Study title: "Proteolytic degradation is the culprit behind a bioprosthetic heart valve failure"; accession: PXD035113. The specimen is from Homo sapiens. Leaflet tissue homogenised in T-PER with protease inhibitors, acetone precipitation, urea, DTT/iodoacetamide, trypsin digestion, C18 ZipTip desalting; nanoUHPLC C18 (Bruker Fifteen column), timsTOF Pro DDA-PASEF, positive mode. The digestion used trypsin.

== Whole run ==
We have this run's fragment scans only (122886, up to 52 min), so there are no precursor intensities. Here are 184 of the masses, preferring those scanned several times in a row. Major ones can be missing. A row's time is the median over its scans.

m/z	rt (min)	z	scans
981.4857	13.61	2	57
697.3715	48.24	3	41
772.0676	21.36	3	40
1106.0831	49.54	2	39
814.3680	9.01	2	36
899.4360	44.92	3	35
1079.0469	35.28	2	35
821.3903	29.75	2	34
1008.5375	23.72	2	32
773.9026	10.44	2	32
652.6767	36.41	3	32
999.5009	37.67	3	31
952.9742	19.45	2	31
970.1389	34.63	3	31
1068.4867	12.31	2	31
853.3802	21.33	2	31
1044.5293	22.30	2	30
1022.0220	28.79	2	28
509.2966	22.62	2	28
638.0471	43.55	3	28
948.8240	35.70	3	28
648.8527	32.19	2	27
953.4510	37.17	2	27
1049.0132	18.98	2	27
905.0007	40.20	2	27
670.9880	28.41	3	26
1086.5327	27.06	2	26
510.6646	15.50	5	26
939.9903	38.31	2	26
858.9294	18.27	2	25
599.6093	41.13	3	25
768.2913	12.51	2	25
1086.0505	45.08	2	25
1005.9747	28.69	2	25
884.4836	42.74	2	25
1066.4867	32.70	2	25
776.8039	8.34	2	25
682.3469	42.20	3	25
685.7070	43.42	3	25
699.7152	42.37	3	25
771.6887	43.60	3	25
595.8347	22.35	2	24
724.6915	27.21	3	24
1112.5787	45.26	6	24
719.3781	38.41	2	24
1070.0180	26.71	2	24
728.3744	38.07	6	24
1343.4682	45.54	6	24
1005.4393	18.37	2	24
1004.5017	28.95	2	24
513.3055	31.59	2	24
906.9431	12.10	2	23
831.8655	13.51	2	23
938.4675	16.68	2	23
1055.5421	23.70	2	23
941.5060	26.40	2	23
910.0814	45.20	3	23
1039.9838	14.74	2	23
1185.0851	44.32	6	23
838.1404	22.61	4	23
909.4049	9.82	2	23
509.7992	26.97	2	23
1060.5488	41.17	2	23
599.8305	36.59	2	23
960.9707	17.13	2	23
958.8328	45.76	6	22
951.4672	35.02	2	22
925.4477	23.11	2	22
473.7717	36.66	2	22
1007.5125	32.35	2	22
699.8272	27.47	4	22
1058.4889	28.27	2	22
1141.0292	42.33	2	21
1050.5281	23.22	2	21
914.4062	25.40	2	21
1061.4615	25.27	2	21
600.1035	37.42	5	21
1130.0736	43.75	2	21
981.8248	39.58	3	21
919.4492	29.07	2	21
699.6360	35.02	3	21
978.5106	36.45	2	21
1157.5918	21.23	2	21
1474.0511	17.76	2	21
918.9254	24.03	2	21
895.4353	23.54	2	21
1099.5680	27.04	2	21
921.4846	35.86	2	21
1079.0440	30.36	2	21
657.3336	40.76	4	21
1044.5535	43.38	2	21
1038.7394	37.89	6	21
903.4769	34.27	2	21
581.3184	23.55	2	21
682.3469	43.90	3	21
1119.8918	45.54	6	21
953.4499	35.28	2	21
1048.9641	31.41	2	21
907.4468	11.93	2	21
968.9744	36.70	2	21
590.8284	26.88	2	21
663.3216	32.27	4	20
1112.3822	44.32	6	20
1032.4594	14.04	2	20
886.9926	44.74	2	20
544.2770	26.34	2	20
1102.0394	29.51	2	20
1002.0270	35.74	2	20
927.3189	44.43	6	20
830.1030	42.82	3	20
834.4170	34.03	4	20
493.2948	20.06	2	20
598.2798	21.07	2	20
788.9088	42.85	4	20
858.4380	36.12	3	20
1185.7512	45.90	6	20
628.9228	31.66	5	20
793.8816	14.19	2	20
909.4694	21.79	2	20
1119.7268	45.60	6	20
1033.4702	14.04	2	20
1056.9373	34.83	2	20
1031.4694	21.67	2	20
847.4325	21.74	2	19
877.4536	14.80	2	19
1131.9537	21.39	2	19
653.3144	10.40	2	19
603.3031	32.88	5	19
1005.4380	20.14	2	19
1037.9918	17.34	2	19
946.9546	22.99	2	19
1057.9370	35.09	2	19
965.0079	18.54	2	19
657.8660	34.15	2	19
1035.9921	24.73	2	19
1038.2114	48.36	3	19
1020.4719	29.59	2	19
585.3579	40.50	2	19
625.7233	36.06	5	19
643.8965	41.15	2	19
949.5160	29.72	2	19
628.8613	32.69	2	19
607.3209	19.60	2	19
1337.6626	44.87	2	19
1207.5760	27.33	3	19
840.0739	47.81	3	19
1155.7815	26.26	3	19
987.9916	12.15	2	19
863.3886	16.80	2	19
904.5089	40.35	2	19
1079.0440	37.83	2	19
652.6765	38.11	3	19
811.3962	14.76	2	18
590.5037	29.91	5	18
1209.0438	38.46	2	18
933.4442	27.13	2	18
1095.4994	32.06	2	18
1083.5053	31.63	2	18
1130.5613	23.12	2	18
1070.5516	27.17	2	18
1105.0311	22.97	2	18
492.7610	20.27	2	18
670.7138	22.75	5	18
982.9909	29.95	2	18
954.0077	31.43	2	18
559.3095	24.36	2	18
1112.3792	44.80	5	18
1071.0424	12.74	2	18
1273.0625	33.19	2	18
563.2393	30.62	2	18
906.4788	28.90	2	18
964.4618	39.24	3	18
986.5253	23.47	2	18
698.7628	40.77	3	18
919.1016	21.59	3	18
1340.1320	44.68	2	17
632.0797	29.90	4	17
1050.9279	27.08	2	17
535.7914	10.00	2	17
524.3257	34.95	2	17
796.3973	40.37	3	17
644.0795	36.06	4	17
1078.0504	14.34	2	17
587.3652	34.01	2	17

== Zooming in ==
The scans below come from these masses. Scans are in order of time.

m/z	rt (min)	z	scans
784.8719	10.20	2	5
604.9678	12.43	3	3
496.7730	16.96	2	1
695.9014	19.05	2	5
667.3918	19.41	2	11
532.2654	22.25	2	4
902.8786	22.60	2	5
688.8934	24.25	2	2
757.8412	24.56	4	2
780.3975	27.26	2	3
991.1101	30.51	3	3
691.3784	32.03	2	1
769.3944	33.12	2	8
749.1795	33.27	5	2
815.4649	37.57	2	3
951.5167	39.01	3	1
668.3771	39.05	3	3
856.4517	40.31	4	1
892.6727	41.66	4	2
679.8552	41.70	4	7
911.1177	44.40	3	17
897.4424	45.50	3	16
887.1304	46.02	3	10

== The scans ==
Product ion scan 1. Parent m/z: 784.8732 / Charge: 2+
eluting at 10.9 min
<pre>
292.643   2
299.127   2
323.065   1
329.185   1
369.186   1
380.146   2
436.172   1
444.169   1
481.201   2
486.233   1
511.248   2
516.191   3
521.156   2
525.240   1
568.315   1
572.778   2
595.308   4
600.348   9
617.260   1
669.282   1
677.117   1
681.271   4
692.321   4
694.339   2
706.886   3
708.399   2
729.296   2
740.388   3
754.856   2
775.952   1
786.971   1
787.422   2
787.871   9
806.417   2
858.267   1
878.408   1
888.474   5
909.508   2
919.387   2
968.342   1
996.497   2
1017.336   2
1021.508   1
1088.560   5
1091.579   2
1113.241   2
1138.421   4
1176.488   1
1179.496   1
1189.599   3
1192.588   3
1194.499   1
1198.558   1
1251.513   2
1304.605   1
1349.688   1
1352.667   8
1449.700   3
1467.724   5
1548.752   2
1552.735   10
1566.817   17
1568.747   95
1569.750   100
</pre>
Candidate: TDYTAEC[+57.0215]KPQVTR
Reliability: favoured
Identified fragments:
380.15  b3
481.20  b4
595.31  y10++
600.35  y5
681.27  b6
888.47  y7
1088.56  y9
1176.49  b10-H2O
1189.60  y10
1194.50  b10
1352.67  y11
1449.70  y12-H2O
1568.75  precursor
1569.75  precursor isotope

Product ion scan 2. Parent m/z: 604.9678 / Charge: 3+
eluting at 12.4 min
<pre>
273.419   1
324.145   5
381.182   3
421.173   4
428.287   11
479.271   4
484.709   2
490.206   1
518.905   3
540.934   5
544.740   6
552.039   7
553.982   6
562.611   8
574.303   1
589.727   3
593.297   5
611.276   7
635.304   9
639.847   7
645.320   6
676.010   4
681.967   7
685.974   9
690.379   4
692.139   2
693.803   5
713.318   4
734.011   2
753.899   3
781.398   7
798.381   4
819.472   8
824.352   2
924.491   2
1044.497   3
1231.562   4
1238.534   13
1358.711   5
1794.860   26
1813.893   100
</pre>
Candidate: HNGPEHWHKDFPIAK
Reliability: probable
Identified fragments:
421.17  b7-NH3++
428.29  y4
639.85  y10++
690.38  y6
781.40  y13++
798.38  b13++
1238.53  b10

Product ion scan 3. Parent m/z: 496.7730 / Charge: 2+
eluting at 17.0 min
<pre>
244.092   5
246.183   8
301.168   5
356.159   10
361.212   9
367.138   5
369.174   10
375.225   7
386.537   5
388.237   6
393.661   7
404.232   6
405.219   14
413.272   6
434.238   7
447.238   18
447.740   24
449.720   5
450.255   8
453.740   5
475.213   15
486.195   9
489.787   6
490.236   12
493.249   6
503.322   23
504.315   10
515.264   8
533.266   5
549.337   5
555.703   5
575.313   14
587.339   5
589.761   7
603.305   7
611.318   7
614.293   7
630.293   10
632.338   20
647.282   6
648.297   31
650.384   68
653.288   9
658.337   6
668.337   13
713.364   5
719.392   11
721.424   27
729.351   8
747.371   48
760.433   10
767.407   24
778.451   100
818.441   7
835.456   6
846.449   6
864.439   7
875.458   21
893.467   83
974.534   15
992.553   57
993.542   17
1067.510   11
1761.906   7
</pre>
Candidate: VDGAFKEVK
Reliability: secure
Identified fragments:
244.09  DGA internal
246.18  y2
361.21  y6++
375.23  y3
404.23  GAFK internal
447.24  y8++
490.24  b5
503.32  y4
650.38  y5
721.42  y6
729.35  b7-H2O
747.37  b7
760.43  y7-H2O
778.45  y7
818.44  a8
846.45  b8
875.46  y8-H2O
893.47  y8

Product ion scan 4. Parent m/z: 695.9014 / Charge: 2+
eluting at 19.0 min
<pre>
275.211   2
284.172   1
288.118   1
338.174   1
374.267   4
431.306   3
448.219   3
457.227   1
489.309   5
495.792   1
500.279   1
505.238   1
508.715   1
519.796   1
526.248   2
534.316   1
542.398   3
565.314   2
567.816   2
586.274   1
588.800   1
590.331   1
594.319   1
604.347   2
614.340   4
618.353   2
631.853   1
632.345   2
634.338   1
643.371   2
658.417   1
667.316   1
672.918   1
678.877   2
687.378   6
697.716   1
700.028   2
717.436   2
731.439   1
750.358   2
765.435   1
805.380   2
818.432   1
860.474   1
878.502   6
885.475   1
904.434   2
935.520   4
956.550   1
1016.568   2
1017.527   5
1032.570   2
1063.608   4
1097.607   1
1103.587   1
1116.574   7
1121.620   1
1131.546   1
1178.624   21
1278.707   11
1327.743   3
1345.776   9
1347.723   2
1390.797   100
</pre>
Candidate: [+57.0215]-LVDKFLEDVKK
Reliability: uncertain
Competing matches: LVDK[+57.0215]FLEDVKK - outside chance
The fragments leave the site open.
Identified fragments, taking the likeliest candidate:
275.21  y2
489.31  y4
614.34  b10-NH3++
618.35  y5
687.38  precursor-NH3++
731.44  y6
860.47  y7-H2O
878.50  y7
885.48  b7-NH3
1017.53  b8
1116.57  b9
1121.62  y9
1390.80  precursor

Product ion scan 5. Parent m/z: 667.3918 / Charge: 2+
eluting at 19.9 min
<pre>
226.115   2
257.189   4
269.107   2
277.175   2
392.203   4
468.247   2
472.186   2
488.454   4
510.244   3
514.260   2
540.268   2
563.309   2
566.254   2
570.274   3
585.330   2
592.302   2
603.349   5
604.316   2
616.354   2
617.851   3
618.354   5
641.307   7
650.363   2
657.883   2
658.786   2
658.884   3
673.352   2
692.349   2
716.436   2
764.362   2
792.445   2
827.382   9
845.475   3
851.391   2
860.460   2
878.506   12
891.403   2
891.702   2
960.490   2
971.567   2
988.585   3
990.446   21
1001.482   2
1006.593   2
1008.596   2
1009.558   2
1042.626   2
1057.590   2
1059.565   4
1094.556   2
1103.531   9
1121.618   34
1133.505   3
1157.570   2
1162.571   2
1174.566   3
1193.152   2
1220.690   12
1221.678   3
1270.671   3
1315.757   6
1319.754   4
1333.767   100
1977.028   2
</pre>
Candidate: LVDKFLEDVKK
Reliability: secure
Identified fragments:
585.33  b5-H2O
603.35  b5
618.35  y5
658.88  precursor-NH3++
716.44  b6
845.48  b7
878.51  y7
960.49  b8
988.59  y8-H2O
1006.59  y8
1059.57  b9
1121.62  y9
1220.69  y10
1333.77  precursor

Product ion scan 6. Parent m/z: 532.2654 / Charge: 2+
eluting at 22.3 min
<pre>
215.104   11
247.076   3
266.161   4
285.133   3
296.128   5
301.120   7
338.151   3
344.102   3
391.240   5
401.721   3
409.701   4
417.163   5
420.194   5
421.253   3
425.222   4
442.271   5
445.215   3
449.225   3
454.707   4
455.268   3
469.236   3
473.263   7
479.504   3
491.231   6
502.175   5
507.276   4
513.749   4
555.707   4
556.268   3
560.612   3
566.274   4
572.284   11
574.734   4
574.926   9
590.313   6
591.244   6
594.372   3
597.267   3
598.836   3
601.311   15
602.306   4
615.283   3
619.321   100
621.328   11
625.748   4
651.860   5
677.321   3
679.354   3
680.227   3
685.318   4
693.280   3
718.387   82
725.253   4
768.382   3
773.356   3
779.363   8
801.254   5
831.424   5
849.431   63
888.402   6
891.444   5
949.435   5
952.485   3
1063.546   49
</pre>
Candidate: DVMVSTFHK
Reliability: uncertain
Identified fragments:
215.10  b2
266.16  y2-H2O
425.22  y7++
445.22  b4
601.31  y5-H2O
615.28  b6-H2O
619.32  y5
718.39  y6
831.42  y7-H2O
849.43  y7

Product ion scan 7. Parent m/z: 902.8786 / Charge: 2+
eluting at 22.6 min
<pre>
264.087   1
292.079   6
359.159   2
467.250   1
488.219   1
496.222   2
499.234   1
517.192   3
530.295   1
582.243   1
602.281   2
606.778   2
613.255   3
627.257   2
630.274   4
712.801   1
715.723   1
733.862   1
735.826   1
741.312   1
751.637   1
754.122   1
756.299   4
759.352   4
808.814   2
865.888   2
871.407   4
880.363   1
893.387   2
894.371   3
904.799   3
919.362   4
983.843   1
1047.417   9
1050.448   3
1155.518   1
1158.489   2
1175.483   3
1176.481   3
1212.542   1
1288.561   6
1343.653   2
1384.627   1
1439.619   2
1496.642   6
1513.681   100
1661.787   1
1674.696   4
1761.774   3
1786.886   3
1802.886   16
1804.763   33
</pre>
Candidate: MC[+57.0215]PQLQQYEMHGPEG
Reliability: secure
Identified fragments:
264.09  a2
292.08  b2
359.16  y4
496.22  y5
499.23  C[+57.0215]PQL internal
517.19  b4
602.28  a5
613.26  b5-NH3
627.26  y6
630.27  b5
741.31  b6-NH3
756.30  y7
894.37  precursor-NH3++
919.36  y8
1047.42  y9
1175.48  y10
1176.48  y10 isotope
1288.56  y11
1496.64  y13-NH3
1513.68  y13

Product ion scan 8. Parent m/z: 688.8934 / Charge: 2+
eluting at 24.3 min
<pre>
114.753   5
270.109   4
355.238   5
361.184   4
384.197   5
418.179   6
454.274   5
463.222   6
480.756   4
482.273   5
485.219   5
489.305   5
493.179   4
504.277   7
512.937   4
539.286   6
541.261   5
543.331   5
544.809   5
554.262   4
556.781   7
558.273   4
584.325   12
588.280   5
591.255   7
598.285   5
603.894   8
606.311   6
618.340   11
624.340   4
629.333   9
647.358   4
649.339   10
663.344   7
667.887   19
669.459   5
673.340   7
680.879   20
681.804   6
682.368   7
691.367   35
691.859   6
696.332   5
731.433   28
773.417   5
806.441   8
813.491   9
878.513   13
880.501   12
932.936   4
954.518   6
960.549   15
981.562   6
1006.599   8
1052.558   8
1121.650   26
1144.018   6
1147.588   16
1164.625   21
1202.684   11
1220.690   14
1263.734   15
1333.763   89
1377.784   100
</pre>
Candidate: [+43.0058]-LVDKFLEDVKK
Reliability: uncertain
Identified fragments:
489.31  y4
618.34  y5
629.33  b5-NH3
731.43  y6
878.51  y7
1006.60  y8
1202.68  y10-H2O
1220.69  y10

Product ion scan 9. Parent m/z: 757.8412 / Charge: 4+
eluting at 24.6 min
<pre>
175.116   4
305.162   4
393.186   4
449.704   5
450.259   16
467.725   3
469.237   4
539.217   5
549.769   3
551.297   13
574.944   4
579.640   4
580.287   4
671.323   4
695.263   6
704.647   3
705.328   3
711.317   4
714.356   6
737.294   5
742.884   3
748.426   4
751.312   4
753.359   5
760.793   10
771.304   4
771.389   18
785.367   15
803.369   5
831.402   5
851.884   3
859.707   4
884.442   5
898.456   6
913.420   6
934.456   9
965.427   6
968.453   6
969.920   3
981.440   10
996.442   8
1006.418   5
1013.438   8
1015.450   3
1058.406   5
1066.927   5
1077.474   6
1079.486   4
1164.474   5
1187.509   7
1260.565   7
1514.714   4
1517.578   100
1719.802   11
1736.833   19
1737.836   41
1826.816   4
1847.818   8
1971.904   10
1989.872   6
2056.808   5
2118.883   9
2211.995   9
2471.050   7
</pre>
Candidate: [+57.0215]-LC[+57.0215]MGSGLNLC[+57.0215]EPNNKEGYYGYTGAFR
Reliability: outside chance
Identified fragments:
175.12  y1
305.16  y2-NH3
467.73  y8++
551.30  y5
714.36  y6
753.36  y7-H2O
771.39  y7
934.46  y8
1013.44  y17++
1079.49  y9-H2O
1719.80  y15-NH3
1736.83  y15
1847.82  y16-H2O

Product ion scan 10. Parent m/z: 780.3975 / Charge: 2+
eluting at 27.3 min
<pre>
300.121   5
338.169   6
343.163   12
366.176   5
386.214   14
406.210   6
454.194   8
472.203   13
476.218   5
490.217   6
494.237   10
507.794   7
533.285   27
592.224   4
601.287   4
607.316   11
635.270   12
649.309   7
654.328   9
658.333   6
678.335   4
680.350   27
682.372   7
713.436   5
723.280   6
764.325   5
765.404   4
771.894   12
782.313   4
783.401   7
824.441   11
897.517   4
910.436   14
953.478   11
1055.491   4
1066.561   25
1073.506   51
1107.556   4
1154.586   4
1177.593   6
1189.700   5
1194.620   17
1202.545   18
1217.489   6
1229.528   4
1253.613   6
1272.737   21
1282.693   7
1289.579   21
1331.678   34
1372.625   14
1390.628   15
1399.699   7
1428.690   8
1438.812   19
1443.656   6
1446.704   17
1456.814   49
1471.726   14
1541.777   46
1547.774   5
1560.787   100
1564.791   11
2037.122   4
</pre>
Candidate: LN[+0.9840]HQLEGLTFQMK
Reliability: secure
Identified fragments:
366.18  b3
406.21  y3
494.24  b4
607.32  b5
654.33  y5
824.44  y7
953.48  y8
1066.56  y9
1154.59  b10
1177.59  y10-NH3
1194.62  y10
1331.68  y11
1428.69  y12-H2O
1446.70  y12

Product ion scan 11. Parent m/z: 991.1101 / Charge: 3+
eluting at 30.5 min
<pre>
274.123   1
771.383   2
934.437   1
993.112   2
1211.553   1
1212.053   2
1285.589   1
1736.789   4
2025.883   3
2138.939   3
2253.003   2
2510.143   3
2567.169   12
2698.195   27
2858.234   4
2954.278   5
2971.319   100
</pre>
Candidate: LC[+57.0215]MGSGLNLC[+57.0215]EPNNKEGYYGYTGAFR
Reliability: probable
Identified fragments:
274.12  b2
771.38  y7
934.44  y8
1212.05  y21++
1736.79  y15
2025.88  y17
2138.94  y18
2253.00  y19
2510.14  y22
2567.17  y23
2698.20  y24
2858.23  y25
2971.32  precursor

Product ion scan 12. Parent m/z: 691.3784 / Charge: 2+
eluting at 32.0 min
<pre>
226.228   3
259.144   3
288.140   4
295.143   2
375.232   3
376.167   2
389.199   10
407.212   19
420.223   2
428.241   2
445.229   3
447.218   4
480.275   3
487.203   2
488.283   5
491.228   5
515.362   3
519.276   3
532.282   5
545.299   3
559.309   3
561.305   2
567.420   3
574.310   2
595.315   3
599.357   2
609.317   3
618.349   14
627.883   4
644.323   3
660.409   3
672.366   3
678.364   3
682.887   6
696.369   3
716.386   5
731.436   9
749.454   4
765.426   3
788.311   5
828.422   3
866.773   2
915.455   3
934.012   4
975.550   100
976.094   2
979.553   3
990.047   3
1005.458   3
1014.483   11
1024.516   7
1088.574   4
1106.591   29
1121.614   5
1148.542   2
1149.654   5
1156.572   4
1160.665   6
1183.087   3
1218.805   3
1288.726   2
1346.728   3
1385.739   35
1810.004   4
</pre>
Candidate: FKMPFLSISSPK
Reliability: probable
Identified fragments:
259.14  b2-NH3
389.20  b3-H2O
407.21  b3
488.28  y9++
609.32  b11-H2O++
618.35  y6
731.44  y7
975.55  y9
1088.57  y10-H2O
1106.59  y10

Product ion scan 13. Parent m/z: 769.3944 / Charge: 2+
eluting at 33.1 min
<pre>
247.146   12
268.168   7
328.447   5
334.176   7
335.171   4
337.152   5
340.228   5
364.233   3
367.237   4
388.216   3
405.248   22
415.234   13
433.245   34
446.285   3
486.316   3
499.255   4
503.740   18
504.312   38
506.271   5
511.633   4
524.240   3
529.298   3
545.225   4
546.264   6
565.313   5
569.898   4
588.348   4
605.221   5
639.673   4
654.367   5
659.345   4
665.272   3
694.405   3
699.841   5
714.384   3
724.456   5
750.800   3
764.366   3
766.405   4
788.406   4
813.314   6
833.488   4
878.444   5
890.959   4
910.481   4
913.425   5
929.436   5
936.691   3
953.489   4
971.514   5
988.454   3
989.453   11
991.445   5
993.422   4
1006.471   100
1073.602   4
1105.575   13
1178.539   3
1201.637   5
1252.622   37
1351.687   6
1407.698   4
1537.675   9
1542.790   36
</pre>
Candidate: VSVFVPPRDGFFGN
Reliability: probable
Identified fragments:
247.15  VF internal
268.17  b3-H2O
334.18  SVF internal
337.15  y3
405.25  a4
415.23  b4-H2O
433.25  b4
503.74  y9++
988.45  y9-H2O
989.45  y9-NH3
1006.47  y9
1201.64  b11
1252.62  y11
1351.69  y12

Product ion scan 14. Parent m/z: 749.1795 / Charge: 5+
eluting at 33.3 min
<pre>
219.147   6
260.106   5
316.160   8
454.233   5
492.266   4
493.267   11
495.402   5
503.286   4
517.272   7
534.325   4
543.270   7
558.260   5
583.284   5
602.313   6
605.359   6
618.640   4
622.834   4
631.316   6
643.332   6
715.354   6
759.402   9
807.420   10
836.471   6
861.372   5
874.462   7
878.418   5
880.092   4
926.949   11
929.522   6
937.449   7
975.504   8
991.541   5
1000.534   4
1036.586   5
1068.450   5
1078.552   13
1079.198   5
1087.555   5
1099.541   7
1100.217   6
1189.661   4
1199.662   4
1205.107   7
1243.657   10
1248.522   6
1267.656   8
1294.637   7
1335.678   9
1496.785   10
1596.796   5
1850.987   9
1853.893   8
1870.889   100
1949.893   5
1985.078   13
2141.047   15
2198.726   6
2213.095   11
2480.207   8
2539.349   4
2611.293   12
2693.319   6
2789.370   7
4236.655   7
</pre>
Candidate: VFSLSGSYIHLEPVAGTLPC[+57.0215]GHTETITAHYTLNR
Reliability: uncertain
Identified fragments:
219.15  a2
316.16  b3-H2O
503.29  y4
807.42  y14++
874.46  y7
878.42  y15-H2O++
926.95  y16-H2O++
975.50  y8
1205.11  y22++
1596.80  y14-NH3
1853.89  y16-NH3
1870.89  y16
2213.10  y20

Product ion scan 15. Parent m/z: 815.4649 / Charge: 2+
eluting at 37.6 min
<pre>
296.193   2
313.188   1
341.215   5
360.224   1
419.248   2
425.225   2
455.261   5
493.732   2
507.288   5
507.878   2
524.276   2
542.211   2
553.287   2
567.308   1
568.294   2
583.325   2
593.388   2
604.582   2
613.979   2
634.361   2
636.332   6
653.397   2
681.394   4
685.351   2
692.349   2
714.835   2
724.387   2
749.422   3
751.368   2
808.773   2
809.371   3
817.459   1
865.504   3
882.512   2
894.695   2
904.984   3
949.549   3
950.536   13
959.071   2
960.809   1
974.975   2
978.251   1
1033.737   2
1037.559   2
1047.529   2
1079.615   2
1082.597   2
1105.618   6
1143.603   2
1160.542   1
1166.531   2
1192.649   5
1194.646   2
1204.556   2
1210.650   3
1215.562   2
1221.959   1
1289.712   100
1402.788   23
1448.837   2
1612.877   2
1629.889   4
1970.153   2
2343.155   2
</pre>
Candidate: LNLPSGVTVLEFNVK
Reliability: secure
Identified fragments:
341.22  b3
360.22  y3
507.29  y4
636.33  y5
653.40  a7
681.39  b7
749.42  y6
949.55  y8
1105.62  y10
1192.65  y11
1289.71  y12
1402.79  y13

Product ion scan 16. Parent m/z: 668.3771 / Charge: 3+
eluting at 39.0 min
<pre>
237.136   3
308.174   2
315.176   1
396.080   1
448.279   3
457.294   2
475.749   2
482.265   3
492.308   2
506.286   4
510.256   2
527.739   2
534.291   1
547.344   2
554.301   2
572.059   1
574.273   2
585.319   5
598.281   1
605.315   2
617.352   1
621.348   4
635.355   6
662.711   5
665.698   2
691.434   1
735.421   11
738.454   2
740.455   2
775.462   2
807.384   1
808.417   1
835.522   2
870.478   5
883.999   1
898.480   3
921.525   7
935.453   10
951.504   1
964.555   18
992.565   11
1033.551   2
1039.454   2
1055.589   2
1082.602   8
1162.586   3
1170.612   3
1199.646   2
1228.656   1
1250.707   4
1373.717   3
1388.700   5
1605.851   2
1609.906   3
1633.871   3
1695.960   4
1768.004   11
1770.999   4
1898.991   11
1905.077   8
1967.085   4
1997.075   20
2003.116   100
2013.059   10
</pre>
Candidate: VHASLDKFLASVSTVLTSK
Reliability: secure
Identified fragments:
237.14  b2
308.17  b3
448.28  y4
506.29  b9++
547.34  y5
585.32  b11++
605.32  b6-H2O
635.36  y18+++
662.71  precursor-NH3+++
735.42  y7
884.00  y17++
898.48  b8
921.53  y9
992.57  y10
1082.60  b10
1250.71  b12-H2O
1695.96  y16
2003.12  precursor

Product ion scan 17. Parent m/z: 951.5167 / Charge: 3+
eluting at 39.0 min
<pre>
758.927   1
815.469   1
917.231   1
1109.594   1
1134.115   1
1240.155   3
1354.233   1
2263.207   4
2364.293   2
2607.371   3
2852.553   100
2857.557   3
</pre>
Candidate: VFKDVFLEMNIPYSVVRGEQIQLK
Reliability: uncertain
Identified fragments:
758.93  y13++
815.47  y7
2852.55  precursor

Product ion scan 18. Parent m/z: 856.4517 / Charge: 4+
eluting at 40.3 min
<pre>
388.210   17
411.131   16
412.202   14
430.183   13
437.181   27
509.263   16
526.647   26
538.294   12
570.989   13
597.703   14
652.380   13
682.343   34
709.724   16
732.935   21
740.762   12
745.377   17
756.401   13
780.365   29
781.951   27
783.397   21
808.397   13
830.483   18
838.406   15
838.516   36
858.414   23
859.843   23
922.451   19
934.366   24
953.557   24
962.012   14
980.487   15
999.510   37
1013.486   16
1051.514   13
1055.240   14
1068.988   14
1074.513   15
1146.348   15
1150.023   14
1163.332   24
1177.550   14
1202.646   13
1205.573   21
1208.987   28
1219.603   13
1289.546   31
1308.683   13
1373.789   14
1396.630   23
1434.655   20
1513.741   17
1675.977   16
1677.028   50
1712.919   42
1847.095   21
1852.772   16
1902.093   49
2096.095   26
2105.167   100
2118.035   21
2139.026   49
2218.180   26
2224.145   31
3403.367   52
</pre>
Candidate: MLEGPHYYTILDSGGIIVAIEHSSRPINVIK
Reliability: uncertain
Identified fragments:
780.37  b14-H2O++
781.95  y14++
980.49  b18++
1205.57  b10
1675.98  y15
2105.17  y20

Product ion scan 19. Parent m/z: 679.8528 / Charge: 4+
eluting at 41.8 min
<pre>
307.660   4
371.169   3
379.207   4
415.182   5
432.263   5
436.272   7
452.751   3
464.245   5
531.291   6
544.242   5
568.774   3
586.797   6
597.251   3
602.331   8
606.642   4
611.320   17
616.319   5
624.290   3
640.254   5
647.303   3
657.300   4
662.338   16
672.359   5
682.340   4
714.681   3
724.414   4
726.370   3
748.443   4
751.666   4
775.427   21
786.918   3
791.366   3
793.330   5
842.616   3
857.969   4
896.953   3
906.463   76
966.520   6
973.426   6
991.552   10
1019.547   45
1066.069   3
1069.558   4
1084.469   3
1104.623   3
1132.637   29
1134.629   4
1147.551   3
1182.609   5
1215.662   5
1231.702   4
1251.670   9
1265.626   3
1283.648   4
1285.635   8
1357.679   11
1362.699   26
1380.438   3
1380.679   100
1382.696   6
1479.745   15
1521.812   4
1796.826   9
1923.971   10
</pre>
Candidate: FNRPFLMIIVPTDTQNIFFM[+57.0215]SK
Reliability: outside chance
Identified fragments:
379.21  b6-H2O++
415.18  PTDT internal
586.80  y9++
662.34  b5
775.43  b6
896.95  y15-H2O++
906.46  b7
991.55  a8
1019.55  b8
1066.07  b18-NH3++
1132.64  b9
1231.70  b10
1285.64  b21++
1923.97  y16-H2O

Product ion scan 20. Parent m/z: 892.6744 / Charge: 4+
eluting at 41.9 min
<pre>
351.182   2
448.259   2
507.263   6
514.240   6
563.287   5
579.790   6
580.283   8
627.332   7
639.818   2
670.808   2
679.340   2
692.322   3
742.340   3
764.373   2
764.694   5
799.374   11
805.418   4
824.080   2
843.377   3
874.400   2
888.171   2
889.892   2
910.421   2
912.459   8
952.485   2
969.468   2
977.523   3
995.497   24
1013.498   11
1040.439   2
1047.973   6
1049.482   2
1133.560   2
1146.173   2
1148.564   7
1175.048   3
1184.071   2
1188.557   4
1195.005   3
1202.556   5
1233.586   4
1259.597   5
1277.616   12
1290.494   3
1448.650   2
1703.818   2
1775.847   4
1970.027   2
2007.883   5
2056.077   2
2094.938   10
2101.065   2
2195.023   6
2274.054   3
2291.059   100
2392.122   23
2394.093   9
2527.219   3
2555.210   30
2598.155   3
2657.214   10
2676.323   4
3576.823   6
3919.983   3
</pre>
Candidate: HNVYIN[+0.9840]GITYTPVSSTNEKDMYSFLEDMGLK
Reliability: secure
Identified fragments:
351.18  b3
448.26  y4
507.26  b9++
514.24  b4
563.29  y5
579.79  b10-H2O++
580.28  b10-NH3++
627.33  b5
692.32  y6
742.34  b6
799.37  b7
805.42  y7
888.17  precursor-H2O++++
910.42  y15++
912.46  b8
952.49  y8
995.50  b9-H2O
1013.50  b9
1047.97  y18++
1175.05  b21-NH3++
1202.56  y10
1259.60  b11-H2O
1277.62  b11
1448.65  y12
2007.88  y17
2094.94  y18
2274.05  y20-NH3
2291.06  y20
2392.12  y21
2555.21  y22
2598.16  b23-H2O

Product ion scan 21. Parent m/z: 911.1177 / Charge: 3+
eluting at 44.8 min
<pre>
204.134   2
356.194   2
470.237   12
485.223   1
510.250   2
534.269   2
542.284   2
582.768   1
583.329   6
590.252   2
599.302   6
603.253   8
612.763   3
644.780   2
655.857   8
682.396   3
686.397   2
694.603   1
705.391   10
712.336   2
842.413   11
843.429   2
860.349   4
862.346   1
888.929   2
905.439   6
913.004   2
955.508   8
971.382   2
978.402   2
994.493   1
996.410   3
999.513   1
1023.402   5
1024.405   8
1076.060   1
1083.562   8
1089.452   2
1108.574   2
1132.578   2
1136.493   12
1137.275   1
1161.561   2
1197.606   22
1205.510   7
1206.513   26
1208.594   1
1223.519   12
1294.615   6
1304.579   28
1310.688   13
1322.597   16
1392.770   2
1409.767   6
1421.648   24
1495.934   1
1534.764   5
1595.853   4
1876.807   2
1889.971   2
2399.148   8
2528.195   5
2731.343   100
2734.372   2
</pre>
Candidate: no confident match

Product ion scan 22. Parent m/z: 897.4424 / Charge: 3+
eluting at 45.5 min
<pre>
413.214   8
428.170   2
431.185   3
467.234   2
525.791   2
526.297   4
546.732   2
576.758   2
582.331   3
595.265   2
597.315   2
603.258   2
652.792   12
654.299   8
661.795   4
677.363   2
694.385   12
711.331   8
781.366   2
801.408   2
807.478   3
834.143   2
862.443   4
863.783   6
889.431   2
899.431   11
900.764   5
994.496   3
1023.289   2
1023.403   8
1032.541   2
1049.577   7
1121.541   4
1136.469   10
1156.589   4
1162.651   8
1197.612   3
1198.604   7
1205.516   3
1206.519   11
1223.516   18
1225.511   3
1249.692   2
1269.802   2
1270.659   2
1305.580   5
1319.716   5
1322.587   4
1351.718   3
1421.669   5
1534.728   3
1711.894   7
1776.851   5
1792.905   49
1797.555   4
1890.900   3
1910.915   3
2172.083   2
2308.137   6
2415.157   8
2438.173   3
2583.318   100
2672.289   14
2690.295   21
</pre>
Candidate: unidentified

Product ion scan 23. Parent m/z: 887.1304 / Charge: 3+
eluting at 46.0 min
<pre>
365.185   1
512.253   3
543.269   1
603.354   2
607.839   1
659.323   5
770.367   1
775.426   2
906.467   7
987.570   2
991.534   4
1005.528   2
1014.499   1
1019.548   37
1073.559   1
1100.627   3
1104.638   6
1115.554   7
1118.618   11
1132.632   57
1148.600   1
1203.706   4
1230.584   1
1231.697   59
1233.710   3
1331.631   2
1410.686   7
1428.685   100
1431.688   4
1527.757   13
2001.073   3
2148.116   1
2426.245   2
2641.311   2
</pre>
Candidate: FNRPFLMIIVPTDTQNIFFMSK
Reliability: secure
Identified fragments:
365.19  y3
512.25  y4
607.84  b10-NH3++
659.32  y5
775.43  b6
906.47  b7
1014.50  y8
1019.55  b8
1104.64  a9
1115.55  y9
1132.63  b9
1203.71  a10
1230.58  y10
1231.70  b10
1331.63  y11
1410.69  y12-H2O
1428.69  y12
1527.76  y13
2001.07  b17
2148.12  b18
2426.25  b20

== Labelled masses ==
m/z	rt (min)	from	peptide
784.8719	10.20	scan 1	TDYTAEC[+57.0215]KPQVTR (uncertain)
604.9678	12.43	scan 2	HNGPEHWHKDFPIAK
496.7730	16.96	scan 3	VDGAFKEVK
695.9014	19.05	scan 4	[+57.0215]-LVDKFLEDVKK (uncertain)
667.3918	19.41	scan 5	LVDKFLEDVKK
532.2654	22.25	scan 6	DVMVSTFHK (uncertain)
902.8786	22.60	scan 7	MC[+57.0215]PQLQQYEMHGPEG
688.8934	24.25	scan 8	[+43.0058]-LVDKFLEDVKK (only a guess)
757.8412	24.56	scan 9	[+57.0215]-LC[+57.0215]MGSGLNLC[+57.0215]EPNNKEGYYGYTGAFR (only a guess)
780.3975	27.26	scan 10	LN[+0.9840]HQLEGLTFQMK
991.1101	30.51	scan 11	LC[+57.0215]MGSGLNLC[+57.0215]EPNNKEGYYGYTGAFR
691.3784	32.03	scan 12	FKMPFLSISSPK
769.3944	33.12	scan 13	VSVFVPPRDGFFGN
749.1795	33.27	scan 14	VFSLSGSYIHLEPVAGTLPC[+57.0215]GHTETITAHYTLNR (uncertain)
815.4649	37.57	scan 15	LNLPSGVTVLEFNVK
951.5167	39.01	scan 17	VFKDVFLEMNIPYSVVRGEQIQLK (uncertain)
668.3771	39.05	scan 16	VHASLDKFLASVSTVLTSK
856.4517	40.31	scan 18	MLEGPHYYTILDSGGIIVAIEHSSRPINVIK (uncertain)
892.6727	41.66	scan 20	HNVYIN[+0.9840]GITYTPVSSTNEKDMYSFLEDMGLK
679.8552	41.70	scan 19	FNRPFLMIIVPTDTQNIFFM[+57.0215]SK (only a guess)
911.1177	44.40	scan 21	unknown
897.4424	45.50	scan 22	unknown
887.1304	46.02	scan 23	FNRPFLMIIVPTDTQNIFFMSK